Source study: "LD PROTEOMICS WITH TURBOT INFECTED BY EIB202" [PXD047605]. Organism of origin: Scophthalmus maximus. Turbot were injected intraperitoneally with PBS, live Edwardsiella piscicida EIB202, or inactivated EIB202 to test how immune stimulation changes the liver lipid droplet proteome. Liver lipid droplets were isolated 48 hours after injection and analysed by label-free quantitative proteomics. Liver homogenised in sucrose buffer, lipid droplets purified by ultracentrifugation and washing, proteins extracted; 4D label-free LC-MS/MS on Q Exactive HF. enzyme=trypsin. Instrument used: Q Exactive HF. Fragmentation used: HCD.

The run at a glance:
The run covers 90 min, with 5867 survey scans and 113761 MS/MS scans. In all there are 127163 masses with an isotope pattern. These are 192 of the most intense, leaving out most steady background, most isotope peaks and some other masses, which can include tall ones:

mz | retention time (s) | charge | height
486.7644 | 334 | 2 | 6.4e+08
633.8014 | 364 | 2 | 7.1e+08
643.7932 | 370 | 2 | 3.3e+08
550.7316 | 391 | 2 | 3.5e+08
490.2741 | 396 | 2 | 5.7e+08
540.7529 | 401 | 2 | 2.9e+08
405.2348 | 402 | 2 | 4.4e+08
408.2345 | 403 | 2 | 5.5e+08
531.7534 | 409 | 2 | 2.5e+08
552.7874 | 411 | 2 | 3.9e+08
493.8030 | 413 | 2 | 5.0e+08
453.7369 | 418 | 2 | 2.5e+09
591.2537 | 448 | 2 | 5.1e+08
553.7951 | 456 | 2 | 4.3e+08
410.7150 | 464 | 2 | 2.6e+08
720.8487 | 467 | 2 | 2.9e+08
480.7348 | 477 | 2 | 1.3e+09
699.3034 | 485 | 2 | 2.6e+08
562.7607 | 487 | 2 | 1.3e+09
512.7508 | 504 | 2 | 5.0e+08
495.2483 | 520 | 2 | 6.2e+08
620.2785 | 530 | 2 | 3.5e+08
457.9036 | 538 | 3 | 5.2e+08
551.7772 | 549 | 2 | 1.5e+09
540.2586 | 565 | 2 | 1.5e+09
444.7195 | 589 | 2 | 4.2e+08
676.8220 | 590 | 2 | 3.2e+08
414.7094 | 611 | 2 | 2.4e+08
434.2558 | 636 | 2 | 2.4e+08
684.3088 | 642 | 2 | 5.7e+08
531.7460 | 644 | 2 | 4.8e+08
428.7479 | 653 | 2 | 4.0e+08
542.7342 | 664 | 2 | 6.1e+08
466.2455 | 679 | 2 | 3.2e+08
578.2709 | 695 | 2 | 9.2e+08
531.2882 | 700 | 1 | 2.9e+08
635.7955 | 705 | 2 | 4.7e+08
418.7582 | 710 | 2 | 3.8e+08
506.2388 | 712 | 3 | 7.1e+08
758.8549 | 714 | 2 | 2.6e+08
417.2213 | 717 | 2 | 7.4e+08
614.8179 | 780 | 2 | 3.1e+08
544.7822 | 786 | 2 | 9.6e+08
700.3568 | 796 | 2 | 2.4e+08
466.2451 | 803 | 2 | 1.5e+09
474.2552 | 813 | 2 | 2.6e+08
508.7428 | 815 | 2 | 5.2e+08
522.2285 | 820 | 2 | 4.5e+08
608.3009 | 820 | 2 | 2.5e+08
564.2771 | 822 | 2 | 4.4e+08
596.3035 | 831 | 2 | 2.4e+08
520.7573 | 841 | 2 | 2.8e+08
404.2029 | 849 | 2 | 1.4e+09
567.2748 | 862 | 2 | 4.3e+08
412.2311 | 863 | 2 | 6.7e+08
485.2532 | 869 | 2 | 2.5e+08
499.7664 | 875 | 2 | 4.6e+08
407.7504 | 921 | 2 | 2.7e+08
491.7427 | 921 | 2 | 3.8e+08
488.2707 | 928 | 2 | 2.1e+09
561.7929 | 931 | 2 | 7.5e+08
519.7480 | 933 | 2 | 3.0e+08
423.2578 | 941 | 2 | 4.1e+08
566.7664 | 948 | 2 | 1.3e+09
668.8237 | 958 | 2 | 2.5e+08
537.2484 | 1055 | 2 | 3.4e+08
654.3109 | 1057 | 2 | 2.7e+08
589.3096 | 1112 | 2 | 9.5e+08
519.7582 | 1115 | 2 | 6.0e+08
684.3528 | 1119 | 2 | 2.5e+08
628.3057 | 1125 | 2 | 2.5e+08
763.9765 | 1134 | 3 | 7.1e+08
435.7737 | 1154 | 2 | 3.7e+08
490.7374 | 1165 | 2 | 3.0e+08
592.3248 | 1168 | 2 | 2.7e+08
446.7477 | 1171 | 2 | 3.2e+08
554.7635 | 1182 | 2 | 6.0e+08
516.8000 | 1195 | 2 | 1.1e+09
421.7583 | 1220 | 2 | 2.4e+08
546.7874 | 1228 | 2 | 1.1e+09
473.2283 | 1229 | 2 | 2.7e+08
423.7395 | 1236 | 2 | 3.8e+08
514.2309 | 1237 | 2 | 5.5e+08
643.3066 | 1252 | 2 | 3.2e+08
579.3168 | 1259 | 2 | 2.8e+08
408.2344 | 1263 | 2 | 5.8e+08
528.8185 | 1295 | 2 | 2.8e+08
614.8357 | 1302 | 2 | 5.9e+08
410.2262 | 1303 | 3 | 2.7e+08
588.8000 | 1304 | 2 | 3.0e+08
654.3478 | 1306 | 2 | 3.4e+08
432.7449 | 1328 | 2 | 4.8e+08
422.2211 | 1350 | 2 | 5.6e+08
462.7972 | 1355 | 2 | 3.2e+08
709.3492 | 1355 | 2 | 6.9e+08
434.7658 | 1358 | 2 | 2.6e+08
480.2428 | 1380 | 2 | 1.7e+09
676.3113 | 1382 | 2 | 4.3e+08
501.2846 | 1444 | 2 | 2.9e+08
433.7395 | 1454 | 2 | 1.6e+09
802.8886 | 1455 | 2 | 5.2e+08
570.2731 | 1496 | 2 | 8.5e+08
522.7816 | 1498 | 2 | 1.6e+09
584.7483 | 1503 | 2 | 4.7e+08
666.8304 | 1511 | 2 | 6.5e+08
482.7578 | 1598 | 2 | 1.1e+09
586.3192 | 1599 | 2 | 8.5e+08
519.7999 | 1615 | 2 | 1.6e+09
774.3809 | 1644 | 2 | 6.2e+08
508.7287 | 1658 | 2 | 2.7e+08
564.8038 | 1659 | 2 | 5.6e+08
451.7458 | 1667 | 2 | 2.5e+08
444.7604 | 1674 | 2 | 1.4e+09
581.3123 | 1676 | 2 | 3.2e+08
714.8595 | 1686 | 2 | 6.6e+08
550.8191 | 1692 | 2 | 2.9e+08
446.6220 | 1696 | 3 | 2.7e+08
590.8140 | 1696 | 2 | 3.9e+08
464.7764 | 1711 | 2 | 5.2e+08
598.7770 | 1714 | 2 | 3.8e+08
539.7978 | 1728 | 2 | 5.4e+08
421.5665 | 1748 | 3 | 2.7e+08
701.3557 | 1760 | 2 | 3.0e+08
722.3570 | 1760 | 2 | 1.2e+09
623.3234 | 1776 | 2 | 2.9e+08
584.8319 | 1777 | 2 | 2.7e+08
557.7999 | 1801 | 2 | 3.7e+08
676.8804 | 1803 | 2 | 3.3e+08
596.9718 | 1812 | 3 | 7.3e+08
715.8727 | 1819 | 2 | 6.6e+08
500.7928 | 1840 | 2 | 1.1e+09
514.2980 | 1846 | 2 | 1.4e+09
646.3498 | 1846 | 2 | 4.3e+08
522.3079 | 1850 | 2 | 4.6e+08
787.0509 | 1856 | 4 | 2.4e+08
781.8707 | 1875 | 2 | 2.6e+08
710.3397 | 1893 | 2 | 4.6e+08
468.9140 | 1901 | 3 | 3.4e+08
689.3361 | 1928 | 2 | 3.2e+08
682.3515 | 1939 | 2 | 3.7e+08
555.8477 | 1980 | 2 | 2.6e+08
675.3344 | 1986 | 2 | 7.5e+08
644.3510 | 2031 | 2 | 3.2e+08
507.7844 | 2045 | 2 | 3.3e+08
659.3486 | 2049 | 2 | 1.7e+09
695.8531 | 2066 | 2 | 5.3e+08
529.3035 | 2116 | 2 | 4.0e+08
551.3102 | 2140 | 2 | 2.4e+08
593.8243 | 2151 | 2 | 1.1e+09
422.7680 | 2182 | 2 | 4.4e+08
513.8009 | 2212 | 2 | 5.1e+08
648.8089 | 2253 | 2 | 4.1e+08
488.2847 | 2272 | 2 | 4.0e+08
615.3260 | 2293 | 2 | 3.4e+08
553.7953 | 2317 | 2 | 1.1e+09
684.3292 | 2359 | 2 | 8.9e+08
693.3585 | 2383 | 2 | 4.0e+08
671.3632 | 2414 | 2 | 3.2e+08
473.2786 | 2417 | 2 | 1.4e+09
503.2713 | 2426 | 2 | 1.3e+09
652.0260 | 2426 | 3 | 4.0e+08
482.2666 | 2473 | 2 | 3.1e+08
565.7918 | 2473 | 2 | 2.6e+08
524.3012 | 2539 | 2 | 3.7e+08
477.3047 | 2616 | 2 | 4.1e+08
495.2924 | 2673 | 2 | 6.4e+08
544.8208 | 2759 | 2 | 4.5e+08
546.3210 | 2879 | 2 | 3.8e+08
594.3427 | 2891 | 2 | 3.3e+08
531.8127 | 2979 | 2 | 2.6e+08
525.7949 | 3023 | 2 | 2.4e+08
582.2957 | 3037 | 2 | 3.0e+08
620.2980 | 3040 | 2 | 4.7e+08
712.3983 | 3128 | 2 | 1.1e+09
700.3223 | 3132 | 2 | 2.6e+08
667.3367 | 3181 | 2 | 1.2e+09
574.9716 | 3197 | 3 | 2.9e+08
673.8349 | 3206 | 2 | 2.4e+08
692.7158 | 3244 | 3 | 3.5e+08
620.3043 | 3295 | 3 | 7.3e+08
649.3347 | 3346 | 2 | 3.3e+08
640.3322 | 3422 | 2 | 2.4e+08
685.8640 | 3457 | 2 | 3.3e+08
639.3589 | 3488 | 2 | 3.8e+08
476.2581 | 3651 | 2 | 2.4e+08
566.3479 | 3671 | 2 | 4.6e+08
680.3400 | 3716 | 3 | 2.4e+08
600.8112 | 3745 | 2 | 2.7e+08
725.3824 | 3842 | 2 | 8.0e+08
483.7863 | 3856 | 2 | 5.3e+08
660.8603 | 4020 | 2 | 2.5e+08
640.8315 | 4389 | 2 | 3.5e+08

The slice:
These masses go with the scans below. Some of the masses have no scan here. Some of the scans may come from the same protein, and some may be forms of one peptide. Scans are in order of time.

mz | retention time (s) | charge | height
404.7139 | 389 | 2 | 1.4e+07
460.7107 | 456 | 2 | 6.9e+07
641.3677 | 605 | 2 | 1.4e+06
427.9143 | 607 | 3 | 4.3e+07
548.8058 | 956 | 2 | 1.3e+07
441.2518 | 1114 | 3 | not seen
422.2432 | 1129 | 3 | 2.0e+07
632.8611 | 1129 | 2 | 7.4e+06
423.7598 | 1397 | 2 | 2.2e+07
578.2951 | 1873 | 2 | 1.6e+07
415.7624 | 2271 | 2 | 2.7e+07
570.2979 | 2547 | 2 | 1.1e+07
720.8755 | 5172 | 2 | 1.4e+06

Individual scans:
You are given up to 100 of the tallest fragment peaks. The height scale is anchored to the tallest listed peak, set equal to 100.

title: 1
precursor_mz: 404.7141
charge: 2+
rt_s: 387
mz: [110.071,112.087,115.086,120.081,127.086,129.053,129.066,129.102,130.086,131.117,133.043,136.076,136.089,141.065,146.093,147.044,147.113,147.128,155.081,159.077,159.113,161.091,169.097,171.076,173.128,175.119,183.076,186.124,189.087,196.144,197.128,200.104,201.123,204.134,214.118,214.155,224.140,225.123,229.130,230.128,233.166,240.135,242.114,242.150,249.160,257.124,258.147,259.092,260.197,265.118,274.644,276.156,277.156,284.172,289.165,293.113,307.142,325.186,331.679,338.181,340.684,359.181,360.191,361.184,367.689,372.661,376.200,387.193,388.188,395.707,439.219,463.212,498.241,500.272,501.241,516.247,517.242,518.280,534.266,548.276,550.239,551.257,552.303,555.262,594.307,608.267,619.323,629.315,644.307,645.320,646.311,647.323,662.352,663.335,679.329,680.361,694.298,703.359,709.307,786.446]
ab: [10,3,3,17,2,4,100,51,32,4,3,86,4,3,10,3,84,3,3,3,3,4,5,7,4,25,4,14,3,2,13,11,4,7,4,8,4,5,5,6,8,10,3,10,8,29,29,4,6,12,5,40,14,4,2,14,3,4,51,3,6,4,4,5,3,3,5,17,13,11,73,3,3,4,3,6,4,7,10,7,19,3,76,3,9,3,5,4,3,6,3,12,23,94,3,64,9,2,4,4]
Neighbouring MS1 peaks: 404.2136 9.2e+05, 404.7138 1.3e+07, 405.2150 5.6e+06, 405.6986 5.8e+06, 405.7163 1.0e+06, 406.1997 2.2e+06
Interpretation: GAQLYEK, 0.99
Interpreted peaks: 147.11 is y1 +K; 276.16 is y2 +E; 439.22 is y3 +Y; 552.30 is y4 +L; 680.36 is y5 +Q; 340.68 is y5++; 376.20 is y6++ +A; 129.07 is b2 +GA; 257.12 is b3 +Q; 129.10 is y1-H2O; 130.09 is y1-NH3; 258.15 is y2-H2O; 662.35 is y5-H2O; 663.34 is y5-NH3; 331.68 is y5-H2O++; 367.69 is y6-NH3++; 516.25 is b5-NH3; 644.31 is b6-H2O; 229.13 is a3; 395.71 is prec-H2O++; 200.10 is internal AQ; 214.16 is internal QL-CO; 242.15 is internal QL; 249.16 is internal LY-CO; 265.12 is internal YE-CO; 277.16 is internal LY; 293.11 is internal YE; 136.08 is immonium Y

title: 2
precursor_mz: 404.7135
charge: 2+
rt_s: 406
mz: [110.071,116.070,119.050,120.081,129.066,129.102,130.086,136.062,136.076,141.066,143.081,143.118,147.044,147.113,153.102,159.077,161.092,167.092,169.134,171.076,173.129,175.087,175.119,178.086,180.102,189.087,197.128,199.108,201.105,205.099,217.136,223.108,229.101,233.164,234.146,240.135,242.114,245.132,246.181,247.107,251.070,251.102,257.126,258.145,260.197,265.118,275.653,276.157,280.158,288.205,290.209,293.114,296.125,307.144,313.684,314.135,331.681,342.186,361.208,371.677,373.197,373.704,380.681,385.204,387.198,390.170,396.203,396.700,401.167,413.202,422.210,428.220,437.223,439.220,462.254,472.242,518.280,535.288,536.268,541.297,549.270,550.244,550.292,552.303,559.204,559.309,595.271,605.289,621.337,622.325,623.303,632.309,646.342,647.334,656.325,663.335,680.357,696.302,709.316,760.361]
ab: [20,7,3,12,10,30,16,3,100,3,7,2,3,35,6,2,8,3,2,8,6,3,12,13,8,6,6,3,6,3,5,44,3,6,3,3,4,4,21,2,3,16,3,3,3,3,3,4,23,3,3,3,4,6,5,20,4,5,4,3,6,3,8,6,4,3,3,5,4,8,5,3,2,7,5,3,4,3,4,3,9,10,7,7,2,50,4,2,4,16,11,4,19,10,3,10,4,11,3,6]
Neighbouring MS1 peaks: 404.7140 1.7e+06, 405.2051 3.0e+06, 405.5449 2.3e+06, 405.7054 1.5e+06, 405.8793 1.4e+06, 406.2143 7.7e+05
Same precursor as scan 1 and at about the same time. Shared peaks include that scan's b2, b3, y1, y2, y3, y4 and y5.
Interpretation: GAQLYEK, 0.90
Interpreted peaks: 147.11 is y1 +K; 276.16 is y2 +E; 439.22 is y3 +Y; 552.30 is y4 +L; 680.36 is y5 +Q; 129.07 is b2 +GA; 257.13 is b3 +Q; 129.10 is y1-H2O; 130.09 is y1-NH3; 258.15 is y2-H2O; 663.34 is y5-NH3; 331.68 is y5-H2O++; 396.20 is prec-NH3++; 136.08 is immonium Y

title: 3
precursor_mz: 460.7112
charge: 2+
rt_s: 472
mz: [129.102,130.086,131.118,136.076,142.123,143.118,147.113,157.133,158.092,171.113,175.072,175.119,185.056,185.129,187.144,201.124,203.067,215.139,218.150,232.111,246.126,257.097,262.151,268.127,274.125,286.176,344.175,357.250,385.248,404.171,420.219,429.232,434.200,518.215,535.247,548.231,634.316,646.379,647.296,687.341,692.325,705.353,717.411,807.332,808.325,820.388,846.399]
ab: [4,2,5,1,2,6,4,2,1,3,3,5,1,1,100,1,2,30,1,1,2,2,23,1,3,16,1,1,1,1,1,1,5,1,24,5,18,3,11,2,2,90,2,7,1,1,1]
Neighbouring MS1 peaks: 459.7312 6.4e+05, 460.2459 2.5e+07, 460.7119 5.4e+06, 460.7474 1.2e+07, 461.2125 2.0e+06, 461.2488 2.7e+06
Interpretation: LC[Carbamidomethyl]VEEDR, 0.90
Interpreted peaks: 175.12 is y1 +R; 548.23 is y4 +EED; 647.30 is y5 +V; 807.33 is y6 +C[Carbamidomethyl]; 404.17 is y6++; 274.13 is b2 +LC[Carbamidomethyl]; 158.09 is y1-NH3; 246.13 is a2

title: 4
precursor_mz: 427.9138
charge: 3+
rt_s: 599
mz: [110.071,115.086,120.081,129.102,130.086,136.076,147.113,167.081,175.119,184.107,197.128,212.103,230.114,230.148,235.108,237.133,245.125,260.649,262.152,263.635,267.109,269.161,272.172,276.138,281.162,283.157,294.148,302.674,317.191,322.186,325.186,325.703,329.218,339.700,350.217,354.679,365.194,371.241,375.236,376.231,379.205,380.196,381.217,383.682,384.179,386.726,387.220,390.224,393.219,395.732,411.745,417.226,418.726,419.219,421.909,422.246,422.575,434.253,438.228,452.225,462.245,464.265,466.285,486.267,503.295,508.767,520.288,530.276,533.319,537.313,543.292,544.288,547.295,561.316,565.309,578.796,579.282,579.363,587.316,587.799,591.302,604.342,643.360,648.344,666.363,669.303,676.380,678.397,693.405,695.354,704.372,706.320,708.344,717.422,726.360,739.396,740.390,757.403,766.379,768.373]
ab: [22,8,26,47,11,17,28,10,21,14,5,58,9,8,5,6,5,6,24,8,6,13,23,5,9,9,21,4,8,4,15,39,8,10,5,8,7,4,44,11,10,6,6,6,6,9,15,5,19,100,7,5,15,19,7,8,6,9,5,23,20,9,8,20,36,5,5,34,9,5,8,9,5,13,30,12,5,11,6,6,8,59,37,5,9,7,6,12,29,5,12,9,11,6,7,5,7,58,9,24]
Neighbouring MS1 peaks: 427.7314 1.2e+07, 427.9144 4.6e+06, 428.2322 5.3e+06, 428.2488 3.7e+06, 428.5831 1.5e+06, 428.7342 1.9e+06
Interpretation: GKHELITQLSR, 0.99
Interpreted peaks: 175.12 is y1 +R; 262.15 is y2 +S; 375.24 is y3 +L; 503.30 is y4 +Q; 604.34 is y5 +T; 302.67 is y5++; 717.42 is y6 +I; 452.23 is b4; 565.31 is b5 +L; 283.16 is b5++; 678.40 is b6 +I; 339.70 is b6++; 390.22 is b7++ +T; 245.13 is y2-NH3; 486.27 is y4-NH3; 587.32 is y5-NH3; 547.30 is b5-H2O; 381.22 is b7-H2O++; 537.31 is a5; 421.91 is prec-H2O+++; 380.20 is internal HEL; 110.07 is immonium H; 422.25 is prec-H2O+++ 13C

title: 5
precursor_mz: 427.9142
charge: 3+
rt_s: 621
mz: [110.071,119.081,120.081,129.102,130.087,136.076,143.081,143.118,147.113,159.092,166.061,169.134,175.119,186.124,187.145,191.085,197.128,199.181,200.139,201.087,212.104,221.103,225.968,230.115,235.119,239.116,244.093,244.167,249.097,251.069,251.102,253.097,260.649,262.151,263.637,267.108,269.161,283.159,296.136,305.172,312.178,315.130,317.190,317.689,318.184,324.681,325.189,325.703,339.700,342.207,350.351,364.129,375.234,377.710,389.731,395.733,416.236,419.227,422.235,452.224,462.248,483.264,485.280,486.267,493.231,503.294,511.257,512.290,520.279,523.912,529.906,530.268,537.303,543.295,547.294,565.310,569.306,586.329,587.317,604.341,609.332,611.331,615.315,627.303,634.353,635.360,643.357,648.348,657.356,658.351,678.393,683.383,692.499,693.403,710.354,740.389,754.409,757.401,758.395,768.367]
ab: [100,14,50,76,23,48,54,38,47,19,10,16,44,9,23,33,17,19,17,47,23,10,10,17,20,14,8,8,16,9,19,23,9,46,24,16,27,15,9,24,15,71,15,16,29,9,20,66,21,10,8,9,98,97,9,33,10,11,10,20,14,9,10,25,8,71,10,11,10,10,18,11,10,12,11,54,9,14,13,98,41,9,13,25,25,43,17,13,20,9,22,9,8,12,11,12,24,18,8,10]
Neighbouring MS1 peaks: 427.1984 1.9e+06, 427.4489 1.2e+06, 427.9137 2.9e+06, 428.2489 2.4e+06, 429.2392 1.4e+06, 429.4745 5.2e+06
The same precursor as scan 4 and at about the same time. Shared peaks include that scan's b5++, b6, b6++, y1, y2, y3, y4 and y5.
Interpretation: GKHELITQLSR, 0.99
Interpreted peaks: 175.12 is y1 +R; 262.15 is y2 +S; 375.23 is y3 +L; 503.29 is y4 +Q; 604.34 is y5 +T; 186.12 is b2 +GK; 452.22 is b4 +HE; 565.31 is b5 +L; 283.16 is b5++; 678.39 is b6 +I; 339.70 is b6++; 485.28 is y4-H2O; 486.27 is y4-NH3; 586.33 is y5-H2O; 587.32 is y5-NH3; 305.17 is b3-H2O; 547.29 is b5-H2O; 422.24 is prec-NH3+++; 110.07 is immonium H

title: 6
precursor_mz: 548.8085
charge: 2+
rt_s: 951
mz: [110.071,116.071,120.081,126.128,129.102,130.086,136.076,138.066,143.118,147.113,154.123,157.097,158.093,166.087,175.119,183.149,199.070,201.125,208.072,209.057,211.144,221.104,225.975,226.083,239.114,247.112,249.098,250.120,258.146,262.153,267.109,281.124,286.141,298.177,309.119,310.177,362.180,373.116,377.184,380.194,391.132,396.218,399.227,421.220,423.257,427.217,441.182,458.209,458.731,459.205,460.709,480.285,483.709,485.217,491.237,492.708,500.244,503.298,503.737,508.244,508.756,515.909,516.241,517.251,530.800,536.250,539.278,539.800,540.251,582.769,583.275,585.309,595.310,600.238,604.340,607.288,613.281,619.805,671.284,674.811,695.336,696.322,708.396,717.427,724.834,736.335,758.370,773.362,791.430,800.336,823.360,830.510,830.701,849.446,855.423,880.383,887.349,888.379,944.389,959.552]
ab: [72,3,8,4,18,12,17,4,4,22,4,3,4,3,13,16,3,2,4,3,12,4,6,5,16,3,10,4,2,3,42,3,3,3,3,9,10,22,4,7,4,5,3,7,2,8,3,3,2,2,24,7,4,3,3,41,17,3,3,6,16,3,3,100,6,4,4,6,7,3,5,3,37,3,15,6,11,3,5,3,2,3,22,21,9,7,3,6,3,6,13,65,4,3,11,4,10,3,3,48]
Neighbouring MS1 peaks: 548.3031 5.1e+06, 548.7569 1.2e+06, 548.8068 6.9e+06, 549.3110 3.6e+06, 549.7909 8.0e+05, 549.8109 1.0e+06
Relative to scan 4, the neutral mass is about 185.12 Da lighter. Recurring here: that scan's y1, y2, y4, y5 and y6. Shifted by that mass: that scan's b4 to 267.11 (b2 here), b5 to 380.19 (b3 here).
Interpretation: HELITQLSR, 0.99
Interpreted peaks: 175.12 is y1 +R; 262.15 is y2 +S; 503.30 is y4 +QL; 604.34 is y5 +T; 717.43 is y6 +I; 830.51 is y7 +L; 959.55 is y8 +E; 480.29 is y8++; 267.11 is b2 +HE; 380.19 is b3 +L; 158.09 is y1-NH3; 249.10 is b2-H2O; 362.18 is b3-H2O; 239.11 is a2; 539.80 is prec-H2O++; 110.07 is immonium H

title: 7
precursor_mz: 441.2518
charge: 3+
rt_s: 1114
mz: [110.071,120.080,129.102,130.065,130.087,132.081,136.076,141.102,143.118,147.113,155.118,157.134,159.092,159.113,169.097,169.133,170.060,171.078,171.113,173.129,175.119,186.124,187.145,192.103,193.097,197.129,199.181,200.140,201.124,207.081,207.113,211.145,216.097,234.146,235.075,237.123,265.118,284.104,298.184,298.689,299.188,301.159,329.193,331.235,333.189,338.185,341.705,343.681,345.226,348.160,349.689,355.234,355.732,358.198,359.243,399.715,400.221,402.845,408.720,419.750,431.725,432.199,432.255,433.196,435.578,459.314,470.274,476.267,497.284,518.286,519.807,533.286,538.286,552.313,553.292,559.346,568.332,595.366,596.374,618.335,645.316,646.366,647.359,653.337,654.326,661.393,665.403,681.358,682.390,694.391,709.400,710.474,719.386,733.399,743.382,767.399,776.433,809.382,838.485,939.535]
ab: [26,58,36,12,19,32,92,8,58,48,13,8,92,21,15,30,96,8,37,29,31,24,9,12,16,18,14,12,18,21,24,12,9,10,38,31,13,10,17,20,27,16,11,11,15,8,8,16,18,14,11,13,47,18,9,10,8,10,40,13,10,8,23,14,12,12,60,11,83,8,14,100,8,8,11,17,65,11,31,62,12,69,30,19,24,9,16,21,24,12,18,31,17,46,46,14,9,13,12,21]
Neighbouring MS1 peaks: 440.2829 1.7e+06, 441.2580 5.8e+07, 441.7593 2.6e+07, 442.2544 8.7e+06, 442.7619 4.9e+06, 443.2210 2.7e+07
Interpretation: WPVTGVK[Carbamidomethyl]PAPGR, 0.75
Interpreted peaks: 175.12 is y1 +R; 329.19 is y3 +PG; 497.28 is y5 +PA; 682.39 is y6 +K[Carbamidomethyl]; 341.71 is y6++; 838.49 is y8 +GV; 419.75 is y8++; 939.54 is y9 +T; 470.27 is y9++; 519.81 is y10++ +V; 568.33 is y11++ +P; 192.10 is y4-NH3++; 333.19 is y6-NH3++; 435.58 is prec-NH3+++; 159.09 is immonium W

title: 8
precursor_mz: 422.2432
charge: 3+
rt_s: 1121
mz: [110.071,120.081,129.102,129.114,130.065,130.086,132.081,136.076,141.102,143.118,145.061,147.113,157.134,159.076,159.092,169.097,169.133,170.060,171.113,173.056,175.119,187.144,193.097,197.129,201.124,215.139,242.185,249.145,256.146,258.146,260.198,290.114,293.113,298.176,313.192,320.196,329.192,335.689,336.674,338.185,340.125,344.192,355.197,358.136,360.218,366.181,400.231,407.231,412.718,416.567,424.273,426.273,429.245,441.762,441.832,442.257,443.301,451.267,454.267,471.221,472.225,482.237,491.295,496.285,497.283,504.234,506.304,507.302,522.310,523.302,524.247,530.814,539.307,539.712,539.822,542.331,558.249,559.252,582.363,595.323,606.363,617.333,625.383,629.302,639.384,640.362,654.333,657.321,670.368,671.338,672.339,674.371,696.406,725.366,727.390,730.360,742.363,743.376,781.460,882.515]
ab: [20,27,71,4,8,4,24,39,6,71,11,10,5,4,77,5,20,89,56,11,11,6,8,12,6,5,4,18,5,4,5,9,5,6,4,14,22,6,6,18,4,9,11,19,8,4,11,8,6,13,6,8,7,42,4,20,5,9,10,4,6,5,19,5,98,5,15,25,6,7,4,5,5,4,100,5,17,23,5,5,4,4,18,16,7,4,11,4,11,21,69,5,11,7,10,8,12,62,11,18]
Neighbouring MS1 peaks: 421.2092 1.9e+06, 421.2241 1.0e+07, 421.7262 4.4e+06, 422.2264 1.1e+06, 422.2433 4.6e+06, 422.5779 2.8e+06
Interpretation: WPVTGVKPAPGR, 0.99
Interpreted peaks: 175.12 is y1 +R; 329.19 is y3 +PG; 400.23 is y4 +A; 497.28 is y5 +P; 249.15 is y5++; 625.38 is y6 +K; 313.19 is y6++; 781.46 is y8 +GV; 882.52 is y9 +T; 441.76 is y9++; 491.30 is y10++ +V; 539.82 is y11++ +P; 360.22 is y11+++; 530.81 is y11-H2O++; 256.15 is a2; 416.57 is prec-NH3+++; 258.15 is internal VTG; 298.18 is internal PVT; 355.20 is internal PVTG; 454.27 is internal PVTGV; 582.36 is internal PVTGVK; 129.11 is immonium R; 159.09 is immonium W
Probable co-eluting peptide: VALSLHSD (2+, m/z 421.23): 171.11 is b2; 358.14 is y3; 471.22 is y4; 558.25 is y5; 671.34 is y6

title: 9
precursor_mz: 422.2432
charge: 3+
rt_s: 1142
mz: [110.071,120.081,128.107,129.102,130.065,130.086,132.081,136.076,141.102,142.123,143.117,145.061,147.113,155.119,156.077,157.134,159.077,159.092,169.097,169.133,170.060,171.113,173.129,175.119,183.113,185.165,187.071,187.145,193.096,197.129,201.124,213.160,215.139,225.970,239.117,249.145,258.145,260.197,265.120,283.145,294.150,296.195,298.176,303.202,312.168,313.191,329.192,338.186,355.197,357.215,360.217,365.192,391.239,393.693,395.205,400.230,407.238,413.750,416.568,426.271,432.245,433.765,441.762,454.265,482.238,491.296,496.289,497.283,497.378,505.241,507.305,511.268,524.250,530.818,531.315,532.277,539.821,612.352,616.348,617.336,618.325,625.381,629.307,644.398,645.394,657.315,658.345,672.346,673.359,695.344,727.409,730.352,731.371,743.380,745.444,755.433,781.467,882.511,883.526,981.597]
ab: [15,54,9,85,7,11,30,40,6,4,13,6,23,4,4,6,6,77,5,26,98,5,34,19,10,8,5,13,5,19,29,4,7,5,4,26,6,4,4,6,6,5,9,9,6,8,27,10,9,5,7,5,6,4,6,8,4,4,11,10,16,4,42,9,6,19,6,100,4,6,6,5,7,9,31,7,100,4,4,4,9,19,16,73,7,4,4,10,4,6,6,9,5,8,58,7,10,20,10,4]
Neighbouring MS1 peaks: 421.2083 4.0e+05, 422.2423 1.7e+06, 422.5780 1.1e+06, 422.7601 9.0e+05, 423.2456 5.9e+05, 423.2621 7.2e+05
The same precursor as scan 8 and at about the same time. The peaks in common include that scan's y6, y6++, y8, y9, y9++, y10++, y11++ and y11+++.
Interpretation: WPVTGVKPAPGR, 0.99
Interpreted peaks: 175.12 is y1 +R; 329.19 is y3 +PG; 400.23 is y4 +A; 497.28 is y5 +P; 249.15 is y5++; 625.38 is y6 +K; 313.19 is y6++; 781.47 is y8 +GV; 391.24 is y8++; 882.51 is y9 +T; 441.76 is y9++; 491.30 is y10++ +V; 539.82 is y11++ +P; 360.22 is y11+++; 312.17 is y3-NH3; 530.82 is y11-H2O++; 531.32 is y11-NH3++; 416.57 is prec-NH3+++; 258.15 is internal VTG; 298.18 is internal PVT; 355.20 is internal PVTG; 357.22 is internal VTGV; 454.27 is internal PVTGV; 159.09 is immonium W
Probable co-eluting peptide: VTLVEGVK (2+, m/z 422.76): 147.11 is y1; 201.12 is b2; 303.20 is y3; 432.25 is y4; 644.40 is y6; 745.44 is y7

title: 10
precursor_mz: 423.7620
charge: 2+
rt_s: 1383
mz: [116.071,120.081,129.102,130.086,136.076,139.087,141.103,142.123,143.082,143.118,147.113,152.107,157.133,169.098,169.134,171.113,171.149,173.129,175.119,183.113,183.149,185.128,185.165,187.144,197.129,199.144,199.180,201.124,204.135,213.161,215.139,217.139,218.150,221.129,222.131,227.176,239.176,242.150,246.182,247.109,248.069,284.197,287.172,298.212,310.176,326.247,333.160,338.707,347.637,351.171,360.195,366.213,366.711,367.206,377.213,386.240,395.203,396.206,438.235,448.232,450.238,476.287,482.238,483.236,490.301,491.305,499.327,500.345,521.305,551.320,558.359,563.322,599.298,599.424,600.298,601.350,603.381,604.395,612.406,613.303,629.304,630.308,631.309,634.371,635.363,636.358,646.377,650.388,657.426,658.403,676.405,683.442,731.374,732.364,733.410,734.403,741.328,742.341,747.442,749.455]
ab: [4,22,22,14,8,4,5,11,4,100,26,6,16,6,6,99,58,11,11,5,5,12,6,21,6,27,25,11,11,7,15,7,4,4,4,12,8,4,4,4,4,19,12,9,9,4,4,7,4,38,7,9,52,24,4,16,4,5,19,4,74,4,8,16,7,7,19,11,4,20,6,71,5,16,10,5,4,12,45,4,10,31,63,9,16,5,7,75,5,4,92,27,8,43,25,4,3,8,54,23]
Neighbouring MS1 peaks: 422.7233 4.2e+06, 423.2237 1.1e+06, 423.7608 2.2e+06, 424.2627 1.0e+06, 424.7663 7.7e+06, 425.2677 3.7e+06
Interpretation: VALLVM[Oxidation]GK, 0.90
Interpreted peaks: 147.11 is y1 +K; 204.14 is y2 +G; 351.17 is y3 +M[Oxidation]; 450.24 is y4 +V; 563.32 is y5 +L; 676.41 is y6 +L; 338.71 is y6++; 747.44 is y7 +A; 171.11 is b2 +VA; 284.20 is b3 +L; 129.10 is y1-H2O; 130.09 is y1-NH3; 287.17 is y3-CH4SO; 333.16 is y3-H2O; 386.24 is y4-CH4SO; 499.33 is y5-CH4SO; 612.41 is y6-CH4SO; 683.44 is y7-CH4SO; 143.12 is a2; 298.21 is internal ALL; 326.25 is internal LLV; 360.20 is internal LVM[Oxidation]

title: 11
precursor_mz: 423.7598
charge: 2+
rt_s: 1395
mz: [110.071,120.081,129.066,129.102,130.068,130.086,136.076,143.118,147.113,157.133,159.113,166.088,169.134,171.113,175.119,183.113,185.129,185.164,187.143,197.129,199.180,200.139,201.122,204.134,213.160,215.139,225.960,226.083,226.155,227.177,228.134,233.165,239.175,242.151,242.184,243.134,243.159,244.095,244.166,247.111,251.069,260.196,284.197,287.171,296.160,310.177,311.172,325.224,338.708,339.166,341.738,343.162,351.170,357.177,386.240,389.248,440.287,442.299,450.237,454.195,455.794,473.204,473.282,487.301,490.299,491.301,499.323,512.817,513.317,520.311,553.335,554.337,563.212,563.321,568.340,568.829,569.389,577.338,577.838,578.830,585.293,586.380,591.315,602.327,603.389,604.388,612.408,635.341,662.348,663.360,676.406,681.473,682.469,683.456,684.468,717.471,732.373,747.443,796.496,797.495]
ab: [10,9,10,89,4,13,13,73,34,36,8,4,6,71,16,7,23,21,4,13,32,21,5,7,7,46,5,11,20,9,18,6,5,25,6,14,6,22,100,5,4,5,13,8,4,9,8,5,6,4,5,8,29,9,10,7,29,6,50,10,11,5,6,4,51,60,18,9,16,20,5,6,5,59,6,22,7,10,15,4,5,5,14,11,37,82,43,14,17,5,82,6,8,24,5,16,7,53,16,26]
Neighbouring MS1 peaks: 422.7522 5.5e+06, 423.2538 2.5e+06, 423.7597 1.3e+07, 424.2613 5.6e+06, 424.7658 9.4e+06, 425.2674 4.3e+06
Same precursor as scan 10 and at about the same time. The peaks in common include scan 10's y1, y2, y3, y4, y5, y6, y6++ and y7.
Interpretation: VALLVM[Oxidation]GK, 0.99
Interpreted peaks: 147.11 is y1 +K; 204.13 is y2 +G; 351.17 is y3 +M[Oxidation]; 450.24 is y4 +V; 563.32 is y5 +L; 676.41 is y6 +L; 338.71 is y6++; 747.44 is y7 +A; 171.11 is b2 +VA; 284.20 is b3 +L; 129.10 is y1-H2O; 130.09 is y1-NH3; 287.17 is y3-CH4SO; 386.24 is y4-CH4SO; 499.32 is y5-CH4SO; 612.41 is y6-CH4SO; 143.12 is a2; 473.28 is internal LLVM[Oxidation]

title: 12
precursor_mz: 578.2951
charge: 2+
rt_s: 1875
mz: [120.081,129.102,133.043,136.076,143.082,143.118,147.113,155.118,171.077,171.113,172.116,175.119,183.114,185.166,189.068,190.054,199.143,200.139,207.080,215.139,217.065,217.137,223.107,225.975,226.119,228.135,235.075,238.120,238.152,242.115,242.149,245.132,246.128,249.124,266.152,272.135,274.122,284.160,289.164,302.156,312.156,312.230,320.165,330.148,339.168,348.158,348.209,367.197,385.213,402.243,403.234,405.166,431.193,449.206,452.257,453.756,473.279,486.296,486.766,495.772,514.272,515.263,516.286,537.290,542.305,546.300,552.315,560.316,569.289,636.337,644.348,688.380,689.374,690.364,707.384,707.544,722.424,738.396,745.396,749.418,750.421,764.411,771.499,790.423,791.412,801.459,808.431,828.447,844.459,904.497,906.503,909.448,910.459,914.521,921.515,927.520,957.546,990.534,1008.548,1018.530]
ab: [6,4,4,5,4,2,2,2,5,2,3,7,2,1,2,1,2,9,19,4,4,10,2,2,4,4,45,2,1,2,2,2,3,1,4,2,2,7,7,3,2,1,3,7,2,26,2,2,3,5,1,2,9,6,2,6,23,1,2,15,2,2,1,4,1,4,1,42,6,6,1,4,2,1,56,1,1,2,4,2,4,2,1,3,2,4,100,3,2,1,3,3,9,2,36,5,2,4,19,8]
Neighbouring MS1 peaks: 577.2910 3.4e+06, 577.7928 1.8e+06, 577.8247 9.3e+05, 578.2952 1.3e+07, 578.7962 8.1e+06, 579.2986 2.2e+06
Interpretation: M[Oxidation]SLTFSAINR, 0.99
Interpreted peaks: 175.12 is y1 +R; 289.16 is y2 +N; 402.24 is y3 +I; 473.28 is y4 +A; 560.32 is y5 +S; 707.38 is y6 +F; 808.43 is y7 +T; 921.52 is y8 +L; 1008.55 is y9 +S; 235.08 is b2 +M[Oxidation]S; 348.16 is b3 +L; 449.21 is b4 +T; 272.14 is y2-NH3; 542.31 is y5-H2O; 689.37 is y6-H2O; 790.42 is y7-H2O; 791.41 is y7-NH3; 904.50 is y8-NH3; 452.26 is y8-H2O++; 990.53 is y9-H2O; 495.77 is y9-H2O++; 171.08 is b2-CH4SO; 217.07 is b2-H2O; 284.16 is b3-CH4SO; 330.15 is b3-H2O; 431.19 is b4-H2O; 207.08 is a2; 320.17 is a3; 546.30 is prec-CH4SO++; 569.29 is prec-H2O++; 200.14 is internal IN-CO; 215.14 is internal LT; 228.14 is internal IN; 249.12 is internal TF; 120.08 is immonium F

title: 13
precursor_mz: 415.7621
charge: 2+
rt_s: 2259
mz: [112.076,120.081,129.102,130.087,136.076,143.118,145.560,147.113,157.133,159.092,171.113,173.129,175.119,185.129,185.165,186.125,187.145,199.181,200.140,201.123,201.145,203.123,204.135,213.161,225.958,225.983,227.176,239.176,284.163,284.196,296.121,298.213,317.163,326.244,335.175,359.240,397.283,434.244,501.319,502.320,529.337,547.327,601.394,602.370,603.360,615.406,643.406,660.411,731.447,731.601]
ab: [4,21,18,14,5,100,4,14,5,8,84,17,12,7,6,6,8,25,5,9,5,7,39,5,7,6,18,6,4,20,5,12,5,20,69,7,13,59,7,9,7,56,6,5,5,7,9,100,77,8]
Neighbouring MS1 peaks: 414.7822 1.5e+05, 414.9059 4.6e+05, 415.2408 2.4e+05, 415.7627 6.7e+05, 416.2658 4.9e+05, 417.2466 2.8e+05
Against scan 11, this peptide measures about 16.00 Da lighter. Shared peaks include that scan's b2, b3, y1 and y2. Moved by the same mass: that scan's y3 to 335.18, y4 to 434.24, y5 to 547.33, y6 to 660.41, y7 to 731.45.
Interpretation: VALLVMGK, 0.99
Interpreted peaks: 147.11 is y1 +K; 204.14 is y2 +G; 335.18 is y3 +M; 434.24 is y4 +V; 547.33 is y5 +L; 660.41 is y6 +L; 731.45 is y7 +A; 171.11 is b2 +VA; 284.20 is b3 +L; 397.28 is b4 +L; 129.10 is y1-H2O; 130.09 is y1-NH3; 186.13 is y2-H2O; 317.16 is y3-H2O; 143.12 is a2; 157.13 is internal AL-CO; 185.13 is internal AL; 185.17 is internal LV-CO; 199.18 is internal LL-CO; 213.16 is internal LV; 227.18 is internal LL; 298.21 is internal ALL; 326.24 is internal LLV

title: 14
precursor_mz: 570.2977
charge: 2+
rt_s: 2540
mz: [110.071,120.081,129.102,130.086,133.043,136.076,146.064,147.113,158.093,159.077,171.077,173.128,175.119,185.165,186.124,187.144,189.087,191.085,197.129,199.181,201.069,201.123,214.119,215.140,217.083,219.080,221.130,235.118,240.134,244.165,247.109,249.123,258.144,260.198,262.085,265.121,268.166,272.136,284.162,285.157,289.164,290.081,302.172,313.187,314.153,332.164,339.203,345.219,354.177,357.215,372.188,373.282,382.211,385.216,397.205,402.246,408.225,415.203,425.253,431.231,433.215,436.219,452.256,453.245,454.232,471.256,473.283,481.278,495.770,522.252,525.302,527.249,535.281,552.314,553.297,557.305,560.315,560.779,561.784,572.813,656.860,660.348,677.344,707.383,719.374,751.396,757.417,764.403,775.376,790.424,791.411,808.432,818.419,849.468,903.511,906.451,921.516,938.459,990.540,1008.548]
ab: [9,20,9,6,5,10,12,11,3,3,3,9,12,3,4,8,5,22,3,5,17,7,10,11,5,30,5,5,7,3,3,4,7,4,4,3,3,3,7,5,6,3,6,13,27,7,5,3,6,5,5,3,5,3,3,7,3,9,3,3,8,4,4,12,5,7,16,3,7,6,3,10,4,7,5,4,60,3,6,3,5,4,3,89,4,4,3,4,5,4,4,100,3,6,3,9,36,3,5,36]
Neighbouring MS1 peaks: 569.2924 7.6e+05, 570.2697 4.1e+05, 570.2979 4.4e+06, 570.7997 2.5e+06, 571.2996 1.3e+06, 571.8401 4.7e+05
Compared with scan 12, this peptide measures about 15.99 Da lighter. Recurring here: scan 12's y2, y3, y4, y5, y6, y7, y8 and y9. Shifted by that mass: scan 12's b2 to 219.08, b3 to 332.16, b4 to 433.22.
Interpretation: MSLTFSAINR, 0.99
Interpreted peaks: 175.12 is y1 +R; 289.16 is y2 +N; 402.25 is y3 +I; 473.28 is y4 +A; 560.32 is y5 +S; 707.38 is y6 +F; 808.43 is y7 +T; 921.52 is y8 +L; 1008.55 is y9 +S; 219.08 is b2 +MS; 332.16 is b3 +L; 433.22 is b4 +T; 158.09 is y1-NH3; 272.14 is y2-NH3; 385.22 is y3-NH3; 790.42 is y7-H2O; 791.41 is y7-NH3; 903.51 is y8-H2O; 452.26 is y8-H2O++; 990.54 is y9-H2O; 495.77 is y9-H2O++; 201.07 is b2-H2O; 314.15 is b3-H2O; 415.20 is b4-H2O; 191.09 is a2; 561.78 is prec-NH3++; 159.08 is internal SA; 173.13 is internal SL-CO; 187.14 is internal LT-CO; 197.13 is internal LT-H2O; 201.12 is internal SL; 215.14 is internal LT; 221.13 is internal TF-CO; 249.12 is internal TF; 284.16 is internal SLT-H2O; 302.17 is internal SLT; 120.08 is immonium F

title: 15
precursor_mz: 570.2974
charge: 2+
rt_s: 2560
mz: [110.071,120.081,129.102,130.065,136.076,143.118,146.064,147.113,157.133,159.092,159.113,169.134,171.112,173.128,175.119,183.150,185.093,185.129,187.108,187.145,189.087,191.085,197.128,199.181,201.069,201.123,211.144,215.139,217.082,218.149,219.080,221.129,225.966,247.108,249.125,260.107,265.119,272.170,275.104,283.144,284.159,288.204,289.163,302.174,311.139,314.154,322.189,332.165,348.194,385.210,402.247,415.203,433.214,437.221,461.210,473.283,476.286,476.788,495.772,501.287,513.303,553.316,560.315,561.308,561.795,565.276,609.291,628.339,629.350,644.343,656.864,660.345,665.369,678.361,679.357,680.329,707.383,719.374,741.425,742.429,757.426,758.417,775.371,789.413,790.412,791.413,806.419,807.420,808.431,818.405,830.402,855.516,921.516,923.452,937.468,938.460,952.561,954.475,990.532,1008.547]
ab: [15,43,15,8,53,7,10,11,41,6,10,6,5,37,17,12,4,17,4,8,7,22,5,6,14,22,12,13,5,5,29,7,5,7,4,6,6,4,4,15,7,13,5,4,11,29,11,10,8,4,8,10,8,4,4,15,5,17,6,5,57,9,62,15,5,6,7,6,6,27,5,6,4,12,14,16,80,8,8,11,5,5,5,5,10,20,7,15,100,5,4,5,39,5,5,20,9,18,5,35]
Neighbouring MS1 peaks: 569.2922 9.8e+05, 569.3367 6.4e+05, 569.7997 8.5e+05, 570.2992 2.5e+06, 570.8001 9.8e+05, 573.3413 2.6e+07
Same precursor as scan 14 and at about the same time. Shared peaks include scan 14's y2, y3, y4, y5, y6, y7, y8 and y9.
Interpretation: MSLTFSAINR, 0.99
Interpreted peaks: 175.12 is y1 +R; 289.16 is y2 +N; 402.25 is y3 +I; 473.28 is y4 +A; 560.32 is y5 +S; 707.38 is y6 +F; 808.43 is y7 +T; 921.52 is y8 +L; 1008.55 is y9 +S; 219.08 is b2 +MS; 332.17 is b3 +L; 433.21 is b4 +T; 990.53 is y9-H2O; 495.77 is y9-H2O++; 201.07 is b2-H2O; 314.15 is b3-H2O; 415.20 is b4-H2O; 191.09 is a2; 157.13 is internal AI-CO; 173.13 is internal SL-CO; 185.13 is internal AI; 187.15 is internal LT-CO; 197.13 is internal LT-H2O; 201.12 is internal SL; 215.14 is internal LT; 221.13 is internal TF-CO; 249.13 is internal TF; 284.16 is internal SLT-H2O; 302.17 is internal SLT; 120.08 is immonium F

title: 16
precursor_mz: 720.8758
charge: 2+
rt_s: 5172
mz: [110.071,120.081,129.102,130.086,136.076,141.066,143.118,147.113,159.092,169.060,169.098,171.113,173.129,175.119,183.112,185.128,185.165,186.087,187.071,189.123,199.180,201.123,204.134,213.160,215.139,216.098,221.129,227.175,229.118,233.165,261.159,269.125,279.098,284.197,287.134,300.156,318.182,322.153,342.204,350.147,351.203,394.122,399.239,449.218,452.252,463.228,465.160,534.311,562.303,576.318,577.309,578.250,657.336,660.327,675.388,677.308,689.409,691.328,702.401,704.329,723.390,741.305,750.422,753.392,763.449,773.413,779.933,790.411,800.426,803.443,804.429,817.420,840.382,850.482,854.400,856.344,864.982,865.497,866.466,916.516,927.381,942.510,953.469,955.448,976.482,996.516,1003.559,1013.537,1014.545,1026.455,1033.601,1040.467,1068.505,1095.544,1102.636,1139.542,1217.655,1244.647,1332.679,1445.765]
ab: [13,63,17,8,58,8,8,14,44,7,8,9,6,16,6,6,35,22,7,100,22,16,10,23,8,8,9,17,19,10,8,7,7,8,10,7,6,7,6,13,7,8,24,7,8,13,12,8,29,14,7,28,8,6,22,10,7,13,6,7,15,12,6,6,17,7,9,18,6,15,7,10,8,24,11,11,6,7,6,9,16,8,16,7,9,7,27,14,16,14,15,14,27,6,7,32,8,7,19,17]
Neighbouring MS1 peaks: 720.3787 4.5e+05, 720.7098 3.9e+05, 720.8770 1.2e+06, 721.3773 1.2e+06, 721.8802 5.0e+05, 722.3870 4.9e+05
Interpretation: LVWYIDYDALLG, 0.99
Interpreted peaks: 189.12 is y2 +LG; 213.16 is b2 +LV; 399.24 is b3 +W; 562.30 is b4 +Y; 675.39 is b5 +I; 790.41 is b6 +D; 953.47 is b7 +Y; 1068.51 is b8 +D; 1139.54 is b9 +A; 171.11 is y2-H2O; 284.20 is y3-H2O; 185.17 is a2; 534.31 is a4; 300.16 is internal DAL; 394.12 is internal DYD; 449.22 is internal VWY; 465.16 is internal DYDA; 136.08 is immonium Y; 159.09 is immonium W
Probable co-eluting peptide: VEITC[Carbamidomethyl]TIVTEYSGGTFLLR (3+, m/z 720.37): 175.12 is y1; 229.12 is b2; 342.20 is b3; 704.33 is b6; 763.45 is y7; 850.48 is y8; 1013.54 is y9

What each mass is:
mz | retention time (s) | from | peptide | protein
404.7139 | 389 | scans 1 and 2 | GAQLYEK | h6pd
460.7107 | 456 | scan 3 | LC[Carbamidomethyl]VEEDR | h6pd
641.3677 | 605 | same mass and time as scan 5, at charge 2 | GKHELITQLSR | h6pd
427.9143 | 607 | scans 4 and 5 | GKHELITQLSR | h6pd
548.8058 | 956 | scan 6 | HELITQLSR | h6pd
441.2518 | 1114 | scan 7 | WPVTGVK[Carbamidomethyl]PAPGR (uncertain) | h6pd, if the peptide is right
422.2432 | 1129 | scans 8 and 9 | WPVTGVKPAPGR | h6pd
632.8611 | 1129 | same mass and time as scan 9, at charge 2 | WPVTGVKPAPGR | h6pd
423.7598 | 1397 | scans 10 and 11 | VALLVM[Oxidation]GK | h6pd
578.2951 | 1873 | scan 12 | M[Oxidation]SLTFSAINR | h6pd
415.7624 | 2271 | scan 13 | VALLVMGK | h6pd
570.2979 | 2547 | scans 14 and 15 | MSLTFSAINR | h6pd
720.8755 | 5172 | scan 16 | LVWYIDYDALLG | h6pd

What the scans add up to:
- Scans 1, 2, 3, 4, 5, 6, 8, 9, 10, 11, 12, 13, 14, 15 and 16: 8 peptides of Hexose-6-phosphate dehydrogenase (glucose 1-dehydrogenase) (h6pd, A0A2U9BF73). These scans cover residues 662-675, 729-738, 742-760 and 768-791 of its 791 residues. Scan 7 may belong here too.